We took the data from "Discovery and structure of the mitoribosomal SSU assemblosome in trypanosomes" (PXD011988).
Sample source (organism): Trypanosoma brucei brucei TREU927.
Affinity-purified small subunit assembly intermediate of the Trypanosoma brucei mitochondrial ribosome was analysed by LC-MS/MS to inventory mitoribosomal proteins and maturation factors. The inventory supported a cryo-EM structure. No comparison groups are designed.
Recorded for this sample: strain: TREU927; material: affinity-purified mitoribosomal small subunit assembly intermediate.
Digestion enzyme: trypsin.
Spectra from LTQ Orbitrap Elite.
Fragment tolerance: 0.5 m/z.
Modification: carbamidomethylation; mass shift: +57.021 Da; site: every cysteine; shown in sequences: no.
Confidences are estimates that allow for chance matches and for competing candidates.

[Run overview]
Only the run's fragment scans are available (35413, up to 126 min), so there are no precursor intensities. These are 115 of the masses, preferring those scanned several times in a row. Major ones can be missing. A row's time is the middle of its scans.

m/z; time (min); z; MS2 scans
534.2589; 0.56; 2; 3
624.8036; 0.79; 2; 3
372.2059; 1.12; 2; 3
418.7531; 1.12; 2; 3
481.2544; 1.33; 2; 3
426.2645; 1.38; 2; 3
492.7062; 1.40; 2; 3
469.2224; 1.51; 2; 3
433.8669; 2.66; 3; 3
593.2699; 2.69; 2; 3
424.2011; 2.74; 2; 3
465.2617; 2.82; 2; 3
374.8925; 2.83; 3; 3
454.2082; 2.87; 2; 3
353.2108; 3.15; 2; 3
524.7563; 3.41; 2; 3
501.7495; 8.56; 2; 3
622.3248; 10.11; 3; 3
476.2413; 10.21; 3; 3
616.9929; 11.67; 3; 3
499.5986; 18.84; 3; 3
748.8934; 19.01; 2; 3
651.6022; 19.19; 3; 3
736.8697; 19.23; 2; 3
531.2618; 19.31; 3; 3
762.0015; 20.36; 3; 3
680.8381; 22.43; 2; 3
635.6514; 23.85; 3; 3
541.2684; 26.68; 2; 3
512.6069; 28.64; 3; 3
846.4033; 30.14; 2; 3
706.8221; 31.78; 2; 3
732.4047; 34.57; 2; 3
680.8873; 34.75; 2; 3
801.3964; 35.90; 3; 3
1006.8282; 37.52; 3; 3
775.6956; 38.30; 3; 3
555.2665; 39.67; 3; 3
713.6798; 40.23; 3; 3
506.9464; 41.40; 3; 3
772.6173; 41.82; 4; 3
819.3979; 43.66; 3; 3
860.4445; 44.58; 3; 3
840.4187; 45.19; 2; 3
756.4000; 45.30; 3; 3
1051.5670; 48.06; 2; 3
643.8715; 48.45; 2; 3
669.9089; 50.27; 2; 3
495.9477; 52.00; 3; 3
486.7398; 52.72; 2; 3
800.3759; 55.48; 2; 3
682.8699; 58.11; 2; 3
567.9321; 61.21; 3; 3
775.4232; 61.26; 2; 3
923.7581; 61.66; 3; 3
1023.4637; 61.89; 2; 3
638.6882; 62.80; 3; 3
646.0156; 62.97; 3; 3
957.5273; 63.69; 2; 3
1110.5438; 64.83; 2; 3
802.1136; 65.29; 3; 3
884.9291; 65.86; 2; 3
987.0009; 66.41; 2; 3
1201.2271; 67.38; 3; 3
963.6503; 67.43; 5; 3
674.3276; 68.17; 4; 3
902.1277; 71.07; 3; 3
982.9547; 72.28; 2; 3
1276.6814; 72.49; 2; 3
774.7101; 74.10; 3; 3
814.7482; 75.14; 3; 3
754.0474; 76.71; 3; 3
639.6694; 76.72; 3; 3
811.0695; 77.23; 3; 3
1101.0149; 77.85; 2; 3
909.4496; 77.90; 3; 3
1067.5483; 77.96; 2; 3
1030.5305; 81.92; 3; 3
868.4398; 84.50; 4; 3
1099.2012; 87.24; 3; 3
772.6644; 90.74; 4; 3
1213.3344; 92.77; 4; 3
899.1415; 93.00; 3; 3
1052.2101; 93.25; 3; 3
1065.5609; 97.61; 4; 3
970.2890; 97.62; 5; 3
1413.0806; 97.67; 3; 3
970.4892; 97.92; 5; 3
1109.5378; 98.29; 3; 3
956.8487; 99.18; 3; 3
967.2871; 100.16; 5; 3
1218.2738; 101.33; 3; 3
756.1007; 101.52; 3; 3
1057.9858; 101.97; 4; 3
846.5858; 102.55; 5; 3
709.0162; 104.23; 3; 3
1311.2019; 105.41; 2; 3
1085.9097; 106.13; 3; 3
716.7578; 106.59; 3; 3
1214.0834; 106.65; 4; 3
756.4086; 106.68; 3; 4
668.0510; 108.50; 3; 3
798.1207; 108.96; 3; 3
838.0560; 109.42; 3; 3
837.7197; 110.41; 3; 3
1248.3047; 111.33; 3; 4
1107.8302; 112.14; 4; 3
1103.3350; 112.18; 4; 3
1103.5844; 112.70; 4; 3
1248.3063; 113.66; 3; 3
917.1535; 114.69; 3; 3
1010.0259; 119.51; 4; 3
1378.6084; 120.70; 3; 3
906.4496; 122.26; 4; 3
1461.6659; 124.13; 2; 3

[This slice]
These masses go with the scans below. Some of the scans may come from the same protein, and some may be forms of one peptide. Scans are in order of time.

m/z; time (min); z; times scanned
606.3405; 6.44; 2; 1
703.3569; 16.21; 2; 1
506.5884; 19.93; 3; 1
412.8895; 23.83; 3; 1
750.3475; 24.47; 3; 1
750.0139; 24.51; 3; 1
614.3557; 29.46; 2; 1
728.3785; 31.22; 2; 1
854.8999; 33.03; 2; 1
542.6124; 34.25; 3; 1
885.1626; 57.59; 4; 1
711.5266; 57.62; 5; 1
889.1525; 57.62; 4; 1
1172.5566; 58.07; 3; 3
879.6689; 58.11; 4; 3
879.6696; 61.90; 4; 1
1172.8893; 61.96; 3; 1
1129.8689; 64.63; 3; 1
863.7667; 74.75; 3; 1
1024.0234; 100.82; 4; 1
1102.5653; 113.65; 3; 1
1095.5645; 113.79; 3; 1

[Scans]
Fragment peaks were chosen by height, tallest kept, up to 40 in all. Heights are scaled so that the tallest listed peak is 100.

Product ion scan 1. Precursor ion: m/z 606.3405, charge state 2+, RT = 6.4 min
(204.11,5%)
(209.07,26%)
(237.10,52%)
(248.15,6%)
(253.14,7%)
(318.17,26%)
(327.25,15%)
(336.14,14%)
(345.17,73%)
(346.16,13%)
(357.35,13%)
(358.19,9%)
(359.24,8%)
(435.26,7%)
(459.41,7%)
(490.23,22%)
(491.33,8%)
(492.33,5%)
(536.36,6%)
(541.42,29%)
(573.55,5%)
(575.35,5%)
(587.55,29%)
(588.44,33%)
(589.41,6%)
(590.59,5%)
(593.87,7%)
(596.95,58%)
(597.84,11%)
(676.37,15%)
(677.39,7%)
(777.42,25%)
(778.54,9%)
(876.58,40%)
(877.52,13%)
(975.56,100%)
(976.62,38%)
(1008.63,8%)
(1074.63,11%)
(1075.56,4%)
ID: HVVVTGGTSGIGK
Estimated confidence: very strong
Next best: none found
From: Short-chain dehydrogenase, putative (Tb08.11J15.120, Q57YP3)
Matched peaks: 204.11 [y2], 209.07 [a2], 237.10 [b2], 318.17 [b3-H2O], 336.14 [b3], 435.26 [b4], 536.36 [b5], 575.35 [b6-H2O], 596.95 [parent-H2O++], 676.37 [y8], 677.39 [y8 isotope], 777.42 [y9], 778.54 [y9 isotope], 876.58 [y10], 877.52 [y10 isotope], 975.56 [y11], 976.62 [y11 isotope], 1008.63 [b11], 1074.63 [y12], 1075.56 [y12 isotope]

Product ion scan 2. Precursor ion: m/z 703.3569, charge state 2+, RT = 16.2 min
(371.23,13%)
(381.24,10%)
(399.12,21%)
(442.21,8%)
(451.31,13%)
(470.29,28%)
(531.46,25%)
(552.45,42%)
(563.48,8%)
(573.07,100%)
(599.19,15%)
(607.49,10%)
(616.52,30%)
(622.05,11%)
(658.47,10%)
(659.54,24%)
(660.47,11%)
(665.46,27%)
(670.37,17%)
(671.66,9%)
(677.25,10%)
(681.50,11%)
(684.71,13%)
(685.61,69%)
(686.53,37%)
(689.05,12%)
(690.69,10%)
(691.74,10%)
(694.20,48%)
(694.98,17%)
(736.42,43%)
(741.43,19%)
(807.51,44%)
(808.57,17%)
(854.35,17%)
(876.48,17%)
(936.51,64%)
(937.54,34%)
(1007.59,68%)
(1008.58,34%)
ID: SSSHAEAAITYIR
Estimated confidence: very strong
Next best: none found
From: Short-chain dehydrogenase, putative (Tb08.11J15.120, Q57YP3)
Matched peaks: 371.23 [a4 or b8++], 381.24 [b4-H2O], 399.12 [b4], 442.21 [a5], 451.31 [y3], 470.29 [b5], 552.45 [y4], 573.07 [y10++], 599.19 [b6], 616.52 [y11++ or b12++], 665.46 [y5], 670.37 [b7], 694.20 [parent-H2O++], 736.42 [y6], 741.43 [b8], 807.51 [y7], 808.57 [y7 isotope], 854.35 [b9], 936.51 [y8], 937.54 [y8 isotope], 1007.59 [y9], 1008.58 [y9 isotope]

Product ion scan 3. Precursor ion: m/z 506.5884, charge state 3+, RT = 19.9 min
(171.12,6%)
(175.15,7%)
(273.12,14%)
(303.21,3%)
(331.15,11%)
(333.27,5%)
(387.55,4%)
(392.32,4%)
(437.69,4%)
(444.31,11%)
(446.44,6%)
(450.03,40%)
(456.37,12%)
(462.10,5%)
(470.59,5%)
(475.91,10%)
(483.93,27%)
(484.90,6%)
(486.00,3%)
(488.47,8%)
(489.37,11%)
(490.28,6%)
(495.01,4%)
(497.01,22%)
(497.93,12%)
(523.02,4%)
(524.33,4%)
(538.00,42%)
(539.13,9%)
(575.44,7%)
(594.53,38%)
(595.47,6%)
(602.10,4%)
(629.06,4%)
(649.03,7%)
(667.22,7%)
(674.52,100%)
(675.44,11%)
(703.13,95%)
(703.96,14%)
ID: LGCIYHAQELASR
Estimated confidence: very strong
Next best: none found
From: Short-chain dehydrogenase, putative (Tb08.11J15.120, Q57YP3)
Matched peaks: 171.12 [b2], 175.15 [y1], 303.21 [a3], 331.15 [b3], 333.27 [y3], 444.31 [b4], 450.03 [y11+++], 456.37 [y8++], 538.00 [y9++], 575.44 [y5], 594.53 [y10++], 629.06 [b11++], 674.52 [y11++], 703.13 [y12++]

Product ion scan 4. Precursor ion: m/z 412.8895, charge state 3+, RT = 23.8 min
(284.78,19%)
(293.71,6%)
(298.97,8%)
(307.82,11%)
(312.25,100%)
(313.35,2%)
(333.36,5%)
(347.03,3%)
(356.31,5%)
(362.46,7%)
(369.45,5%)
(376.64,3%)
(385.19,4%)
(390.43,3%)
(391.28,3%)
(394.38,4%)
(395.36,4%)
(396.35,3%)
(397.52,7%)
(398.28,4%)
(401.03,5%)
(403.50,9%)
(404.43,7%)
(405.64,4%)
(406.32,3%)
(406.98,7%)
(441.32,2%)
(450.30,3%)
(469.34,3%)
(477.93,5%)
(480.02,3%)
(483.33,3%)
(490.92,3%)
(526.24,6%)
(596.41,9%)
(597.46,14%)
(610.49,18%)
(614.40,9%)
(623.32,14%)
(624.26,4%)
ID: QKPLFPGMYR
Estimated confidence: very strong
Next best: none found
From: Short-chain dehydrogenase, putative (Tb08.11J15.120, Q57YP3)
Matched peaks: 298.97 [b5-H2O++], 307.82 [b5++], 312.25 [y5++], 469.34 [y3], 526.24 [y4], 596.41 [b5-H2O], 614.40 [b5], 623.32 [y5], 624.26 [y5 isotope]

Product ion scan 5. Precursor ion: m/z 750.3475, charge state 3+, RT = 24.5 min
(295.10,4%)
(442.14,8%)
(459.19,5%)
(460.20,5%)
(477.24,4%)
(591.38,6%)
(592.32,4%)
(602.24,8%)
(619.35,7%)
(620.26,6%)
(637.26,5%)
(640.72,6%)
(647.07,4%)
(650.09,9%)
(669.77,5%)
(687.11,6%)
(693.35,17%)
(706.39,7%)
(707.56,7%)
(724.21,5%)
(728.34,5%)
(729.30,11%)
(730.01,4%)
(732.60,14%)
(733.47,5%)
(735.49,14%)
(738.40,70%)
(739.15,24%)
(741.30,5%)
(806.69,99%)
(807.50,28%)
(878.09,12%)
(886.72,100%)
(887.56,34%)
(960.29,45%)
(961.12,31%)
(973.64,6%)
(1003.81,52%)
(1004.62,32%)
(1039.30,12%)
ID: GNASFCPTDTSHPSLGSSAINK via the M+1 peak
Estimated confidence: strong
Next best: GNASFCPTDTSHPSLGSSAIN(+0.98)K, very weak
From: Short-chain dehydrogenase, putative (Tb08.11J15.120, Q57YP3)
Matched peaks under the best match: 459.19 [b5-H2O], 460.20 [b5-NH3], 477.24 [b5], 602.24 [y6-NH3], 619.35 [y6], 637.26 [b6], 650.09 [y13++], 693.35 [y20+++], 806.69 [y16++], 886.72 [y17++], 960.29 [y18++], 973.64 [y10], 1003.81 [y19++], 1039.30 [y20++]

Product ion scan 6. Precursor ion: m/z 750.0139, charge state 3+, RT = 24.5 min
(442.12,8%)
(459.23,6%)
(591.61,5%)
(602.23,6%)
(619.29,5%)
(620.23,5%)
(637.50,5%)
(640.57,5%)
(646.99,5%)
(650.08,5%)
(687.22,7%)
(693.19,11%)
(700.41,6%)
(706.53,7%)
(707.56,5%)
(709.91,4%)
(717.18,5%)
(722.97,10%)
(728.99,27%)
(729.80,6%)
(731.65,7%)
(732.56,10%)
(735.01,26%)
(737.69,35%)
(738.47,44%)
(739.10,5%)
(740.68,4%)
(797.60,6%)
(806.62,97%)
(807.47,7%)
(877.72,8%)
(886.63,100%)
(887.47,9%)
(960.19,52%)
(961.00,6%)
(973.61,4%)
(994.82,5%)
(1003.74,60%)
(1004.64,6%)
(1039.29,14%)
ID: GNASFCPTDTSHPSLGSSAINK
Estimated confidence: very strong
Next best: none found
From: Short-chain dehydrogenase, putative (Tb08.11J15.120, Q57YP3)
Matched peaks: 459.23 [b5-H2O], 650.08 [y13++], 693.19 [y20+++], 806.62 [y16++], 877.72 [y17-H2O++ or y17-NH3++], 886.63 [y17++], 960.19 [y18++], 973.61 [y10], 1003.74 [y19++], 1039.29 [y20++]

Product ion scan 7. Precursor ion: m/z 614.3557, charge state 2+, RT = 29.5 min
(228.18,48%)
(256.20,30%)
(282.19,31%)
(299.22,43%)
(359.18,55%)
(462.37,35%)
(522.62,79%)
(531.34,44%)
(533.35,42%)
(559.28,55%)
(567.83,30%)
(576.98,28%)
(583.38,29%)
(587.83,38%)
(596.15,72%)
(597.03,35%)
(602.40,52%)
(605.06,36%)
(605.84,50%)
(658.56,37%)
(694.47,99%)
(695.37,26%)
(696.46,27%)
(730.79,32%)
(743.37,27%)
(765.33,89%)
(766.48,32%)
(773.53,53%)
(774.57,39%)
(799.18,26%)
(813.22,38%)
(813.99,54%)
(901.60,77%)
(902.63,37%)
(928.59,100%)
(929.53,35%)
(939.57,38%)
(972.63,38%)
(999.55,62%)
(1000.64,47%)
ID: LAAAGADVTVLAR
Estimated confidence: very strong
Next best: none found
From: Short-chain dehydrogenase, putative (Tb08.11J15.120, Q57YP3)
Matched peaks: 228.18 [a3 or y2-H2O], 256.20 [b3], 359.18 [y3], 522.62 [y11++], 559.28 [y5], 658.56 [y6], 773.53 [y7], 901.60 [y9], 902.63 [y9 isotope], 972.63 [y10]

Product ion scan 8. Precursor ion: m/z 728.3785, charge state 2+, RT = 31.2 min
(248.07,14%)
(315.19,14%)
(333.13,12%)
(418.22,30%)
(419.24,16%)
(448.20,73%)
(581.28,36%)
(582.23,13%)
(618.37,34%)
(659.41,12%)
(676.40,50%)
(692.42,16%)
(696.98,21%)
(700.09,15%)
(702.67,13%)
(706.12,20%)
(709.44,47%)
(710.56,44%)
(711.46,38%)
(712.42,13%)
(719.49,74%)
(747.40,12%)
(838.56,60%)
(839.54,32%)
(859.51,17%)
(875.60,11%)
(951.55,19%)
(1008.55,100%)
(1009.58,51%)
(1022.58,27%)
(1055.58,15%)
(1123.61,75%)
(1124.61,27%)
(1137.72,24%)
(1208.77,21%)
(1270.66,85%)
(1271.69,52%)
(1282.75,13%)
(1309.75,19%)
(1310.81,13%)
ID: GKFDGLEQYGLTK
Estimated confidence: very strong
Next best: none found
From: Short-chain dehydrogenase, putative (Tb08.11J15.120, Q57YP3)
Matched peaks: 248.07 [y2], 315.19 [b3-H2O], 333.13 [b3], 418.22 [y4], 448.20 [b4], 581.28 [y5], 582.23 [y5 isotope], 618.37 [b6], 692.42 [y6-NH3], 700.09 [y12++], 709.44 [y6], 719.49 [parent-H2O++], 747.40 [b7], 838.56 [y7], 839.54 [y7 isotope], 875.60 [b8], 951.55 [y8], 1008.55 [y9], 1009.58 [y9 isotope], 1123.61 [y10], 1124.61 [y10 isotope], 1208.77 [b11], 1270.66 [y11], 1271.69 [y11 isotope], 1309.75 [b12], 1310.81 [b12 isotope]

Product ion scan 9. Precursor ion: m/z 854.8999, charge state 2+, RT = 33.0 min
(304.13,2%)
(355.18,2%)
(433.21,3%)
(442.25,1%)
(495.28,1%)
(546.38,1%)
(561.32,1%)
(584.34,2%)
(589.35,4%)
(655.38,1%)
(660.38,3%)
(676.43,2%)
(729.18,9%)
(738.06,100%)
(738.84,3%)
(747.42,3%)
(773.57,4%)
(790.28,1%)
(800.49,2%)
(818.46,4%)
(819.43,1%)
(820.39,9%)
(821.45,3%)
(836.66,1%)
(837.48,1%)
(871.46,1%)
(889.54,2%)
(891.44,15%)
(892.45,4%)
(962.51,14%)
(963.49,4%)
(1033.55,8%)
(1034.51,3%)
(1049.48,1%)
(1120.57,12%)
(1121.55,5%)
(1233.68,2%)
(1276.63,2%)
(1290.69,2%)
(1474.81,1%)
ID: YAPSGLSAAACNIEER
Estimated confidence: very strong
Next best: none found
From: Short-chain dehydrogenase, putative (Tb08.11J15.120, Q57YP3)
Matched peaks: 433.21 [y3], 546.38 [y4], 589.35 [b6], 660.38 [y5], 729.18 [y14-H2O++], 738.06 [y14++], 747.42 [b8], 773.57 [y15++], 800.49 [b9-H2O], 818.46 [b9], 819.43 [b9 isotope], 820.39 [y6], 821.45 [y6 isotope], 871.46 [b10-H2O], 889.54 [b10], 891.44 [y7], 892.45 [y7 isotope], 962.51 [y8], 963.49 [y8 isotope], 1033.55 [y9], 1034.51 [y9 isotope], 1049.48 [b11], 1120.57 [y10], 1121.55 [y10 isotope], 1276.63 [b13], 1290.69 [y12]

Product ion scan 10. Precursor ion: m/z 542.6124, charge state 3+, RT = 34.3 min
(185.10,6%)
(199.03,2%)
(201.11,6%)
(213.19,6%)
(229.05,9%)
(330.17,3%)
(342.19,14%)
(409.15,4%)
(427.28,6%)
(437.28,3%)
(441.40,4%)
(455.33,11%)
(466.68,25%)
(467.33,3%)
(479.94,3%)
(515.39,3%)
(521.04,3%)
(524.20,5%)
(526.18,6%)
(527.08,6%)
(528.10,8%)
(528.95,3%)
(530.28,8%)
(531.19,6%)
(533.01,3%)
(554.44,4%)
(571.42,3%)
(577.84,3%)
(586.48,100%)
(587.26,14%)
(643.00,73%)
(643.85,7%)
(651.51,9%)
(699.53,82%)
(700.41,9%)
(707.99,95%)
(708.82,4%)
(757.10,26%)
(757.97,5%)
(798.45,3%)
ID: LDILVNCAGVMHQR
Estimated confidence: very strong
Next best: none found
From: Short-chain dehydrogenase, putative (Tb08.11J15.120, Q57YP3)
Matched peaks: 201.11 [a2], 229.05 [b2], 342.19 [b3], 437.28 [b4-H2O], 455.33 [b4], 466.68 [y12+++], 479.94 [y8++], 554.44 [b5], 571.42 [y4], 586.48 [y10++], 643.00 [y11++], 651.51 [b6-NH3], 699.53 [y12++], 757.10 [y13++], 798.45 [y7]

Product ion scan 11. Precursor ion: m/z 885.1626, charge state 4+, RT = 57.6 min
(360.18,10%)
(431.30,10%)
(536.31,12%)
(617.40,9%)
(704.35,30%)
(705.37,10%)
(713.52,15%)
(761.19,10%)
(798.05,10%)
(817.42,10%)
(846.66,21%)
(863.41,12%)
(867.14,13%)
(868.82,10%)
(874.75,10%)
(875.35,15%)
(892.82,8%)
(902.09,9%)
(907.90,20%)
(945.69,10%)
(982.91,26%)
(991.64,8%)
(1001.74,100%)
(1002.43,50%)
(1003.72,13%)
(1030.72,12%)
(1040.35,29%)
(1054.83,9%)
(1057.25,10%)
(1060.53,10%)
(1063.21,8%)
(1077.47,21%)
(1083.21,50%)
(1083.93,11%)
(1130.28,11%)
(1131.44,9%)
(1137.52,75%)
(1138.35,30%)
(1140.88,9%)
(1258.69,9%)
ID: KYEDGPPELLDRPEDGWDGSEEIALSSVAGAGR and a sodium ion in place of a proton (+21.982 Da), position not fixed by the fragments
Estimated confidence: strong
Next best: none found
From: Ribosomal protein L9 domain-containing protein (Tb05.6E7.50, Q57UC5)
Matched peaks: 360.18 [y4], 431.30 [y5], 536.31 [b4], 617.40 [y7], 704.35 [y8], 705.37 [y8 isotope], 713.52 [y15++], 761.19 [y22+++], 817.42 [y9], 846.66 [b22+++], 892.82 [y18++], 907.90 [b24+++], 945.69 [b25+++], 1001.74 [y11], 1003.72 [b27+++], 1057.25 [b18++], 1060.53 [b29+++], 1063.21 [y21++], 1083.21 [y31+++], 1137.52 [y32+++], 1140.88 [y22++]

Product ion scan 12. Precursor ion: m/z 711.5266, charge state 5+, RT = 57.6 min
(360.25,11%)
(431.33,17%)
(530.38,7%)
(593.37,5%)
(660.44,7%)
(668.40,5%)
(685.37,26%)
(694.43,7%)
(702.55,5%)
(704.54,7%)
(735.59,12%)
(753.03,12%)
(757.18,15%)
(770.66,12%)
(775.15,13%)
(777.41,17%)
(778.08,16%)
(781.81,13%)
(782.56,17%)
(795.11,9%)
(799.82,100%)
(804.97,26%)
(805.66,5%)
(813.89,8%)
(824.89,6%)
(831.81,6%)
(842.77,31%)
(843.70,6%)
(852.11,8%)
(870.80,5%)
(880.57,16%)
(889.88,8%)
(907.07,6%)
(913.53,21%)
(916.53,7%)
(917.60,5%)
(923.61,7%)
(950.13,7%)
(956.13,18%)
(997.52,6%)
ID: KYEDGPPELLDRPEDGWDGSEEIALSSVAGAGR plus a calcium ion in place of two protons (+37.947 Da), site not determined
Estimated confidence: weak
Next best: none found
From: Ribosomal protein L9 domain-containing protein (Tb05.6E7.50, Q57UC5), if the peptide is right
Matched peaks: 360.25 [y4], 431.33 [y5], 530.38 [y6], 593.37 [b5], 702.55 [y15++], 704.54 [y8], 775.15 [b13++], 804.97 [y23+++], 842.77 [y24+++], 852.11 [b22+++], 916.53 [b8], 917.60 [b8 isotope]

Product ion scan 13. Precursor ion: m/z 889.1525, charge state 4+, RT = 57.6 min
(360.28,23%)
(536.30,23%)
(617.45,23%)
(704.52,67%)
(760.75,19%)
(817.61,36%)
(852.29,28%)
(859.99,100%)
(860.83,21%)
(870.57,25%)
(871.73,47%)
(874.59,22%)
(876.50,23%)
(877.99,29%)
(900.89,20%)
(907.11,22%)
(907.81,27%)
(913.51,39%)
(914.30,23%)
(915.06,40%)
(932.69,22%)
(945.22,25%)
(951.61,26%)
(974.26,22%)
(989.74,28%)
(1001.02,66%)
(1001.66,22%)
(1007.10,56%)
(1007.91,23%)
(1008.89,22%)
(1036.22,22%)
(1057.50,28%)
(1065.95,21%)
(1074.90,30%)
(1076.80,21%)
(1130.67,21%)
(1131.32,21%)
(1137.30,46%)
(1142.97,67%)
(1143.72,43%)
ID: KYEDGPPELLDRPEDGWDGSEEIALSSVAGAGR + a calcium ion in place of two protons (+37.947 Da) (site open)
Estimated confidence: weak
Next best: none found
From: Ribosomal protein L9 domain-containing protein (Tb05.6E7.50, Q57UC5), if the peptide is right
Matched peaks: 360.28 [y4], 536.30 [b4], 617.45 [y7], 704.52 [y8], 817.61 [y9], 870.57 [y10-H2O], 877.99 [b15++], 900.89 [y18++], 913.51 [b24+++], 1001.66 [y11], 1007.10 [y29+++], 1130.67 [y12], 1142.97 [y32+++]

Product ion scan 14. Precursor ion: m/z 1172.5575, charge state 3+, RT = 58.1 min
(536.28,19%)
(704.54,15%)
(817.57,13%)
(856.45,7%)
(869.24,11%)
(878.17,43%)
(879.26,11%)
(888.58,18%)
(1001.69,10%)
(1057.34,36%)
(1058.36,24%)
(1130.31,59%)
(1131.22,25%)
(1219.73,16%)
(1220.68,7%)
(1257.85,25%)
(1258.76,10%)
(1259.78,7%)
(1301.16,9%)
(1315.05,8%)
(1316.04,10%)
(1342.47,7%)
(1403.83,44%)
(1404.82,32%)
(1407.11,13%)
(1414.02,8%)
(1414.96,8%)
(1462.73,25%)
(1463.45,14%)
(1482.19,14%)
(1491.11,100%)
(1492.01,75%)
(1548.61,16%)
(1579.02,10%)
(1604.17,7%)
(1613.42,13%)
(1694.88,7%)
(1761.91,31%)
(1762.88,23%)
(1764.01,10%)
Relative to scan 11, this peptide measures about 21.97 Da lighter. The peaks in common include scan 11's b4, b18++, y8, y9 and y11. Shifted by that mass, divided by the ion's charge: scan 11's y22++ to 1130.31.
ID: KYEDGPPELLDRPEDGWDGSEEIALSSVAGAGR
Estimated confidence: strong
Next best: none found
From: Ribosomal protein L9 domain-containing protein (Tb05.6E7.50, Q57UC5)
Matched peaks: 536.28 [b4], 704.54 [y8], 817.57 [y9], 878.17 [b15++], 888.58 [y10], 1001.69 [y11], 1057.34 [b18++], 1130.31 [y22++], 1257.85 [b11 or b22++], 1259.78 [y13], 1315.05 [b23++], 1403.83 [y15], 1404.82 [y15 isotope], 1407.11 [b25++], 1414.02 [y27++], 1491.11 [y29++], 1548.61 [y30++], 1579.02 [b29++], 1761.91 [y18], 1762.88 [y18 isotope]

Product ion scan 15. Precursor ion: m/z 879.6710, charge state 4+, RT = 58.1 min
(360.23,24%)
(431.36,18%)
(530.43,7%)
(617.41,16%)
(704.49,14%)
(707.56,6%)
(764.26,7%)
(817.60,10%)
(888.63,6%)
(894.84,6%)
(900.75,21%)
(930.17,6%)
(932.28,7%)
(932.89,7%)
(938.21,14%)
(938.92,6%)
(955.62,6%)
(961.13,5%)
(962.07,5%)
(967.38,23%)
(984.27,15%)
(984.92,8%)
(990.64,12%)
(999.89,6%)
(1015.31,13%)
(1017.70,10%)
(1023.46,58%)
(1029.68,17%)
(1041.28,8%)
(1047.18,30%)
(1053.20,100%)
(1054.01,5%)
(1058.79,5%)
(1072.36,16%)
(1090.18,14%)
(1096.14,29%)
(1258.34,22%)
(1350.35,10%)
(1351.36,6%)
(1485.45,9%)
The same neutral mass as scan 14, at another charge and at about the same time. Recurring here: that scan's y8, y9 and y10.
ID: KYEDGPPELLDRPEDGWDGSEEIALSSVAGAGR
Estimated confidence: strong
Next best: none found
From: Ribosomal protein L9 domain-containing protein (Tb05.6E7.50, Q57UC5)
Matched peaks: 360.23 [y4], 431.36 [y5], 530.43 [y6], 617.41 [y7], 704.49 [y8], 707.56 [b12++], 817.60 [y9], 888.63 [y10], 900.75 [b24+++], 930.17 [y19-H2O++], 938.21 [b25+++], 938.92 [y19++], 967.38 [b26+++], 999.89 [b17++], 1023.46 [b28-H2O+++], 1029.68 [b9], 1053.20 [b29+++], 1258.34 [b22++], 1350.35 [b24++]

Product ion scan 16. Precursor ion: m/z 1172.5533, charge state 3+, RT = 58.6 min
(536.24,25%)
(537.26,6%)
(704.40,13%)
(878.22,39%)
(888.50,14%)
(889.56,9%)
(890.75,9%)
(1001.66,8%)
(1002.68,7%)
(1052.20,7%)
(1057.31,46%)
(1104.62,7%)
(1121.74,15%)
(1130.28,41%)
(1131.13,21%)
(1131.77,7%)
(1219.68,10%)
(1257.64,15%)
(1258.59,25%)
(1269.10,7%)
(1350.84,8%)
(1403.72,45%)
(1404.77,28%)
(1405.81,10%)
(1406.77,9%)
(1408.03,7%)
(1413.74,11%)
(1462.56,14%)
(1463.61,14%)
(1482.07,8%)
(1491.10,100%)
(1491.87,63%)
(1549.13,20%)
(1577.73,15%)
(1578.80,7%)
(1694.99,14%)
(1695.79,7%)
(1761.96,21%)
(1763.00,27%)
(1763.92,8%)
The same precursor as scan 14. The peaks in common include scan 14's b18++, y8, y10, y11, y15, y18, y22++ and y29++.
ID: KYEDGPPELLDRPEDGWDGSEEIALSSVAGAGR
Estimated confidence: strong
Next best: none found
From: Ribosomal protein L9 domain-containing protein (Tb05.6E7.50, Q57UC5)
Matched peaks: 536.24 [b4], 537.26 [b4 isotope], 704.40 [y8], 878.22 [b15++], 888.50 [y10], 889.56 [y10 isotope], 1001.66 [y11], 1002.68 [y11 isotope], 1052.20 [y21++], 1057.31 [b18++], 1130.28 [y22++], 1257.64 [b11], 1403.72 [y15], 1404.77 [y15 isotope], 1413.74 [b12 or y27++], 1462.56 [y28++], 1491.10 [y29++], 1761.96 [y18], 1763.00 [y18 isotope]

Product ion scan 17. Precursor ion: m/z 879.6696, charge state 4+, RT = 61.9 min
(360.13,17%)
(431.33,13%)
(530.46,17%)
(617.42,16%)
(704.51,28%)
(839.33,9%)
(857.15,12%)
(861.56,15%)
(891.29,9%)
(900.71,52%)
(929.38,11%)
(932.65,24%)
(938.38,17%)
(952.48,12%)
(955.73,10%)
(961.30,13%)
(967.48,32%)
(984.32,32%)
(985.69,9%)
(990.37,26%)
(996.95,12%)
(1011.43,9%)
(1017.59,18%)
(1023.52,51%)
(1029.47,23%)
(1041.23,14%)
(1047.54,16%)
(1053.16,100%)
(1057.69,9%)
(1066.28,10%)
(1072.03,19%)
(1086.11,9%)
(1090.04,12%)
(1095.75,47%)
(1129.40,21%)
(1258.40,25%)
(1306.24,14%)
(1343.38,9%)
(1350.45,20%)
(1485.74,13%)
Same precursor as scan 15, but 4 min later. Shared peaks include that scan's b25+++, b26+++, b29+++, y4, y5, y6, y7 and y8.
ID: KYEDGPPELLDRPEDGWDGSEEIALSSVAGAGR
Estimated confidence: strong
Next best: none found
From: Ribosomal protein L9 domain-containing protein (Tb05.6E7.50, Q57UC5)
Matched peaks: 360.13 [y4], 431.33 [y5], 530.46 [y6], 617.42 [y7], 704.51 [y8], 839.33 [b22+++], 900.71 [b24+++], 938.38 [b25+++], 967.48 [b26+++], 1011.43 [b9-H2O], 1029.47 [b9], 1053.16 [b29+++], 1072.03 [b30+++], 1095.75 [b31+++], 1129.40 [b20++], 1258.40 [b22++], 1350.45 [b24++]

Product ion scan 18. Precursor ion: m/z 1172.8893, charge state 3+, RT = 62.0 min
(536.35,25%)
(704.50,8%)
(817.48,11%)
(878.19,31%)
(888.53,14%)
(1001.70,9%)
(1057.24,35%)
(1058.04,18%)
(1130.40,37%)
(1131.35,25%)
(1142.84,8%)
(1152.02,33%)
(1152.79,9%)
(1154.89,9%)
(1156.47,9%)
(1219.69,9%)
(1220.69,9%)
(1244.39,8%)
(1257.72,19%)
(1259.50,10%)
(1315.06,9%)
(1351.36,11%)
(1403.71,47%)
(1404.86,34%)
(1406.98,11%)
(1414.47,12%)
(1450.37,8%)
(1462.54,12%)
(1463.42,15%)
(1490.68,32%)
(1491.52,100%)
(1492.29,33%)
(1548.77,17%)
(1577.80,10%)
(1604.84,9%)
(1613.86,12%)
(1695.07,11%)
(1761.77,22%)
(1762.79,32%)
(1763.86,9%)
ID: KYEDGPPELLDRPEDGWDGSEEIALSSVAGAGR via the M+1 peak
Estimated confidence: very weak
Next best: none found
From: Ribosomal protein L9 domain-containing protein (Tb05.6E7.50, Q57UC5), if the peptide is right
Matched peaks: 536.35 [b4], 704.50 [y8], 817.48 [y9], 878.19 [b15++], 888.53 [y10], 1001.70 [y11], 1057.24 [b18++], 1130.40 [y22++ or y12], 1142.84 [b10], 1244.39 [y24++], 1257.72 [b11], 1259.50 [y13], 1315.06 [b23++], 1403.71 [y15], 1404.86 [y15 isotope], 1406.98 [b25++], 1450.37 [b26++], 1462.54 [y28++], 1490.68 [y29++], 1761.77 [y18]

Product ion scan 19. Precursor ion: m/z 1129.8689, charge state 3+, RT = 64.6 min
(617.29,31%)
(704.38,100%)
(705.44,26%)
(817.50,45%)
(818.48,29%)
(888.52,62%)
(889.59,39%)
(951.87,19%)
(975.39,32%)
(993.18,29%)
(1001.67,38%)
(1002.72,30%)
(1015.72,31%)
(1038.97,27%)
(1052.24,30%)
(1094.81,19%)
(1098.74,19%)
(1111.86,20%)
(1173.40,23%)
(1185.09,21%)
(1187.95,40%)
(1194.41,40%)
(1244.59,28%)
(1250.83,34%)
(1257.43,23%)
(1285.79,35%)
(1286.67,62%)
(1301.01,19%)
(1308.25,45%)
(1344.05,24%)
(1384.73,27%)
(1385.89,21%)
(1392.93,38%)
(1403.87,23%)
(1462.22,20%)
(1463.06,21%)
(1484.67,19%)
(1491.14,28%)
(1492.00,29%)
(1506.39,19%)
Against scan 16, the neutral mass is about 128.05 Da lighter. Recurring here: that scan's y8, y10, y11, y15, y21++, y28++ and y29++. Moved by the same mass, divided by the ion's charge: that scan's b18++ to 993.18 (b17++ here).
ID: YEDGPPELLDRPEDGWDGSEEIALSSVAGAGR
Estimated confidence: strong
Next best: none found
From: Ribosomal protein L9 domain-containing protein (Tb05.6E7.50, Q57UC5)
Matched peaks: 617.29 [y7], 704.38 [y8], 705.44 [y8 isotope], 817.50 [y9], 818.48 [y9 isotope], 888.52 [y10], 889.59 [y10 isotope], 975.39 [y28+++], 993.18 [b17++], 1001.67 [y11], 1002.72 [y11 isotope], 1052.24 [y21++], 1185.09 [b21-H2O++], 1187.95 [y23++], 1194.41 [b21++], 1244.59 [y24++], 1250.83 [b22++], 1285.79 [b11 or b23++], 1301.01 [y25++], 1403.87 [y15], 1462.22 [y28++], 1491.14 [y29++]

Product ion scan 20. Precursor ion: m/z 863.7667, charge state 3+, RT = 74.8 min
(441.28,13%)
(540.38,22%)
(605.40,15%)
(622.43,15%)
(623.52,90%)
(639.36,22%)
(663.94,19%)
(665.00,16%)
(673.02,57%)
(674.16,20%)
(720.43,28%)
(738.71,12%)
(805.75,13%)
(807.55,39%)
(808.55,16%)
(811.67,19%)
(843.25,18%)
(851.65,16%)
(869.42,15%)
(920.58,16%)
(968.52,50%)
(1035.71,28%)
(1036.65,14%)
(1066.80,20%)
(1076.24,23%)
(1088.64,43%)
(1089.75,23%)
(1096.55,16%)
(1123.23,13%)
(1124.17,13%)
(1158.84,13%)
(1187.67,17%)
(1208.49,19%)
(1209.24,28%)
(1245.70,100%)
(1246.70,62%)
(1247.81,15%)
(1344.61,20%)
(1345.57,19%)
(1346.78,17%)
ID: SAHCEGQVVQFTPLDLSDFLAVR
Estimated confidence: very strong
Next best: none found
From: Short-chain dehydrogenase, putative (Tb08.11J15.120, Q57YP3)
Matched peaks: 441.28 [y4-NH3], 605.40 [y5], 622.43 [b11++], 623.52 [y11++], 663.94 [b12-H2O++], 673.02 [b12++], 720.43 [y6], 807.55 [y7], 808.55 [y7 isotope], 811.67 [y14++], 869.42 [b8], 920.58 [y8], 968.52 [b9], 1035.71 [y9], 1036.65 [y9 isotope], 1066.80 [b19++], 1096.55 [b10], 1123.23 [b20++], 1158.84 [b21++], 1208.49 [b22++], 1245.70 [y11], 1246.70 [y11 isotope], 1344.61 [b12], 1345.57 [b12 isotope]

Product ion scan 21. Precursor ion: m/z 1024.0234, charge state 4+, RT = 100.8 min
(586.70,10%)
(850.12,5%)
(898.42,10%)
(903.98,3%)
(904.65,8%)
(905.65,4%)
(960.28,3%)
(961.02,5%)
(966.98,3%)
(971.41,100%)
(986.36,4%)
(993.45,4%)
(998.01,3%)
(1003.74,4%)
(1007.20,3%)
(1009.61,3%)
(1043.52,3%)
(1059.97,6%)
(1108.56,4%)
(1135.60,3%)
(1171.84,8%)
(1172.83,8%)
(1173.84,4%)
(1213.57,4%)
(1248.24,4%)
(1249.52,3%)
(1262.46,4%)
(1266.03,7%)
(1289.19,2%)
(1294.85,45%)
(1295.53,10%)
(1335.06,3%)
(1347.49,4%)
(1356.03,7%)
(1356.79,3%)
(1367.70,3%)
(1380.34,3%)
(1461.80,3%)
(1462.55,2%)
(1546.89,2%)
ID: unknown

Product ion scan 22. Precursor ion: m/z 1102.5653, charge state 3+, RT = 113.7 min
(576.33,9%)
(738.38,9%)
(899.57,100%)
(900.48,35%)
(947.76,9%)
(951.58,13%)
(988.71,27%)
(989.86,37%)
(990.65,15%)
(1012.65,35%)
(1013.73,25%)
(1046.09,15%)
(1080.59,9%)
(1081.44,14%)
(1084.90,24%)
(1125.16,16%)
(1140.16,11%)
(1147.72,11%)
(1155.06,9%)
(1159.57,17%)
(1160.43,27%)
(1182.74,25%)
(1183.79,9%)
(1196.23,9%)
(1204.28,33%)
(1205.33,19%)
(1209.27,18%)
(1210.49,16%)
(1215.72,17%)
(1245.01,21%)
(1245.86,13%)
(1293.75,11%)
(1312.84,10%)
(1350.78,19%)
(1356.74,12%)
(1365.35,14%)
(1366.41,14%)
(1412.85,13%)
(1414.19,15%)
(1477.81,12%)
ID: CGDDEQLAVNLLGPYLLTEGLLPLIAESGGR + a sodium ion in place of a proton (+21.982 Da) (site open)
Estimated confidence: weak
Next best: none found
From: Short-chain dehydrogenase, putative (Tb08.11J15.120, Q57YP3), if the peptide is right
Matched peaks: 576.33 [y6], 899.57 [y9], 900.48 [y9 isotope], 989.86 [y19++], 1012.65 [y10], 1013.73 [y10 isotope], 1046.09 [y20++], 1147.72 [b21++], 1159.57 [y22++], 1182.74 [y12], 1183.79 [y12 isotope], 1204.28 [b22++], 1209.27 [y23++], 1215.72 [b11], 1245.01 [y24++], 1365.35 [y26++]

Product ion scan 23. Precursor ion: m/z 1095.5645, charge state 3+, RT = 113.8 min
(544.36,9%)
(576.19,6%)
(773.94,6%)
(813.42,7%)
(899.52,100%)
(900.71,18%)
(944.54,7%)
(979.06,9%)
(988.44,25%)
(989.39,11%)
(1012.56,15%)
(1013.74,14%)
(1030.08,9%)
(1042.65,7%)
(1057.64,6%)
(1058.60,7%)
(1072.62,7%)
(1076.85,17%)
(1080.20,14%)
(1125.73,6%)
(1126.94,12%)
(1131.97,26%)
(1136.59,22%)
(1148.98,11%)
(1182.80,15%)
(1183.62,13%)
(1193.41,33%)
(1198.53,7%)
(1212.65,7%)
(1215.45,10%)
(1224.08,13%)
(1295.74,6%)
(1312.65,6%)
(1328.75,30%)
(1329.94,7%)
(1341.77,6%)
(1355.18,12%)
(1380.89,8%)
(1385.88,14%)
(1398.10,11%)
ID: CGDDEQLAVNLLGPYLLTEGLLPLIAESGGR via the M+1 peak
Estimated confidence: strong
Next best: none found
From: Short-chain dehydrogenase, putative (Tb08.11J15.120, Q57YP3)
Matched peaks: 576.19 [y6], 899.52 [y9], 900.71 [y9 isotope], 988.44 [b9], 989.39 [b9 isotope], 1012.56 [y10], 1042.65 [b19-H2O++], 1080.20 [b20++], 1125.73 [y11], 1136.59 [b21++], 1148.98 [y22++], 1182.80 [y12], 1183.62 [y12 isotope], 1193.41 [b22++], 1215.45 [b11], 1328.75 [b12], 1329.94 [b12 isotope], 1355.18 [b25++], 1385.88 [b13]

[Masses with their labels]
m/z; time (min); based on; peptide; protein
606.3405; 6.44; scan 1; HVVVTGGTSGIGK; Tb08.11J15.120
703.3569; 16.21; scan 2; SSSHAEAAITYIR; Tb08.11J15.120
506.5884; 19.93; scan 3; LGCIYHAQELASR; Tb08.11J15.120
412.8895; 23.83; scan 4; QKPLFPGMYR; Tb08.11J15.120
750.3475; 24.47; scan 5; GNASFCPTDTSHPSLGSSAINK via the M+1 peak; Tb08.11J15.120
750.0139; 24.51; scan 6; GNASFCPTDTSHPSLGSSAINK; Tb08.11J15.120
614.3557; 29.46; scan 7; LAAAGADVTVLAR; Tb08.11J15.120
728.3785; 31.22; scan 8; GKFDGLEQYGLTK; Tb08.11J15.120
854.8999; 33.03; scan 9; YAPSGLSAAACNIEER; Tb08.11J15.120
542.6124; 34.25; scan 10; LDILVNCAGVMHQR; Tb08.11J15.120
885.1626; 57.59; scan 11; KYEDGPPELLDRPEDGWDGSEEIALSSVAGAGR, carrying a sodium ion in place of a proton (+21.982 Da) at an undetermined site; Tb05.6E7.50
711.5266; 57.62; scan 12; KYEDGPPELLDRPEDGWDGSEEIALSSVAGAGR with a calcium ion in place of two protons (+37.947 Da); the site is not settled (only a guess); Tb05.6E7.50, if the peptide is right
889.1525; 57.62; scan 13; KYEDGPPELLDRPEDGWDGSEEIALSSVAGAGR and a calcium ion in place of two protons (+37.947 Da), position not fixed by the fragments (only a guess); Tb05.6E7.50, if the peptide is right
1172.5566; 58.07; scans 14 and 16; KYEDGPPELLDRPEDGWDGSEEIALSSVAGAGR; Tb05.6E7.50
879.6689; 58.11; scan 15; KYEDGPPELLDRPEDGWDGSEEIALSSVAGAGR; Tb05.6E7.50
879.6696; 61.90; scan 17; KYEDGPPELLDRPEDGWDGSEEIALSSVAGAGR; Tb05.6E7.50
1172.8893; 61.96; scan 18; KYEDGPPELLDRPEDGWDGSEEIALSSVAGAGR via the M+1 peak (only a guess); Tb05.6E7.50, if the peptide is right
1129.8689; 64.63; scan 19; YEDGPPELLDRPEDGWDGSEEIALSSVAGAGR; Tb05.6E7.50
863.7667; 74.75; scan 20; SAHCEGQVVQFTPLDLSDFLAVR; Tb08.11J15.120
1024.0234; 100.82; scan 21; unknown; -
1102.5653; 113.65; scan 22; CGDDEQLAVNLLGPYLLTEGLLPLIAESGGR + a sodium ion in place of a proton (+21.982 Da) (site open) (only a guess); Tb08.11J15.120, if the peptide is right
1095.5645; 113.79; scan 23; CGDDEQLAVNLLGPYLLTEGLLPLIAESGGR via the M+1 peak; Tb08.11J15.120

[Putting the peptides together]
- Scans 1, 2, 3, 4, 5, 6, 7, 8, 9, 10, 20 and 23: 11 peptides of Short-chain dehydrogenase, putative (Tb08.11J15.120, Q57YP3). These scans cover residues 53-62, 146-158, 164-189, 191-213, 226-239, 245-275, 308-333, 341-362 and 464-479 of its 498 residues. Scan 22 may belong here too.
- Scans 11, 14, 15, 16, 17 and 19: 2 peptides of Ribosomal protein L9 domain-containing protein (Tb05.6E7.50, Q57UC5). These scans cover residues 209-241 of its 263 residues. Scans 12, 13 and 18 may belong here too.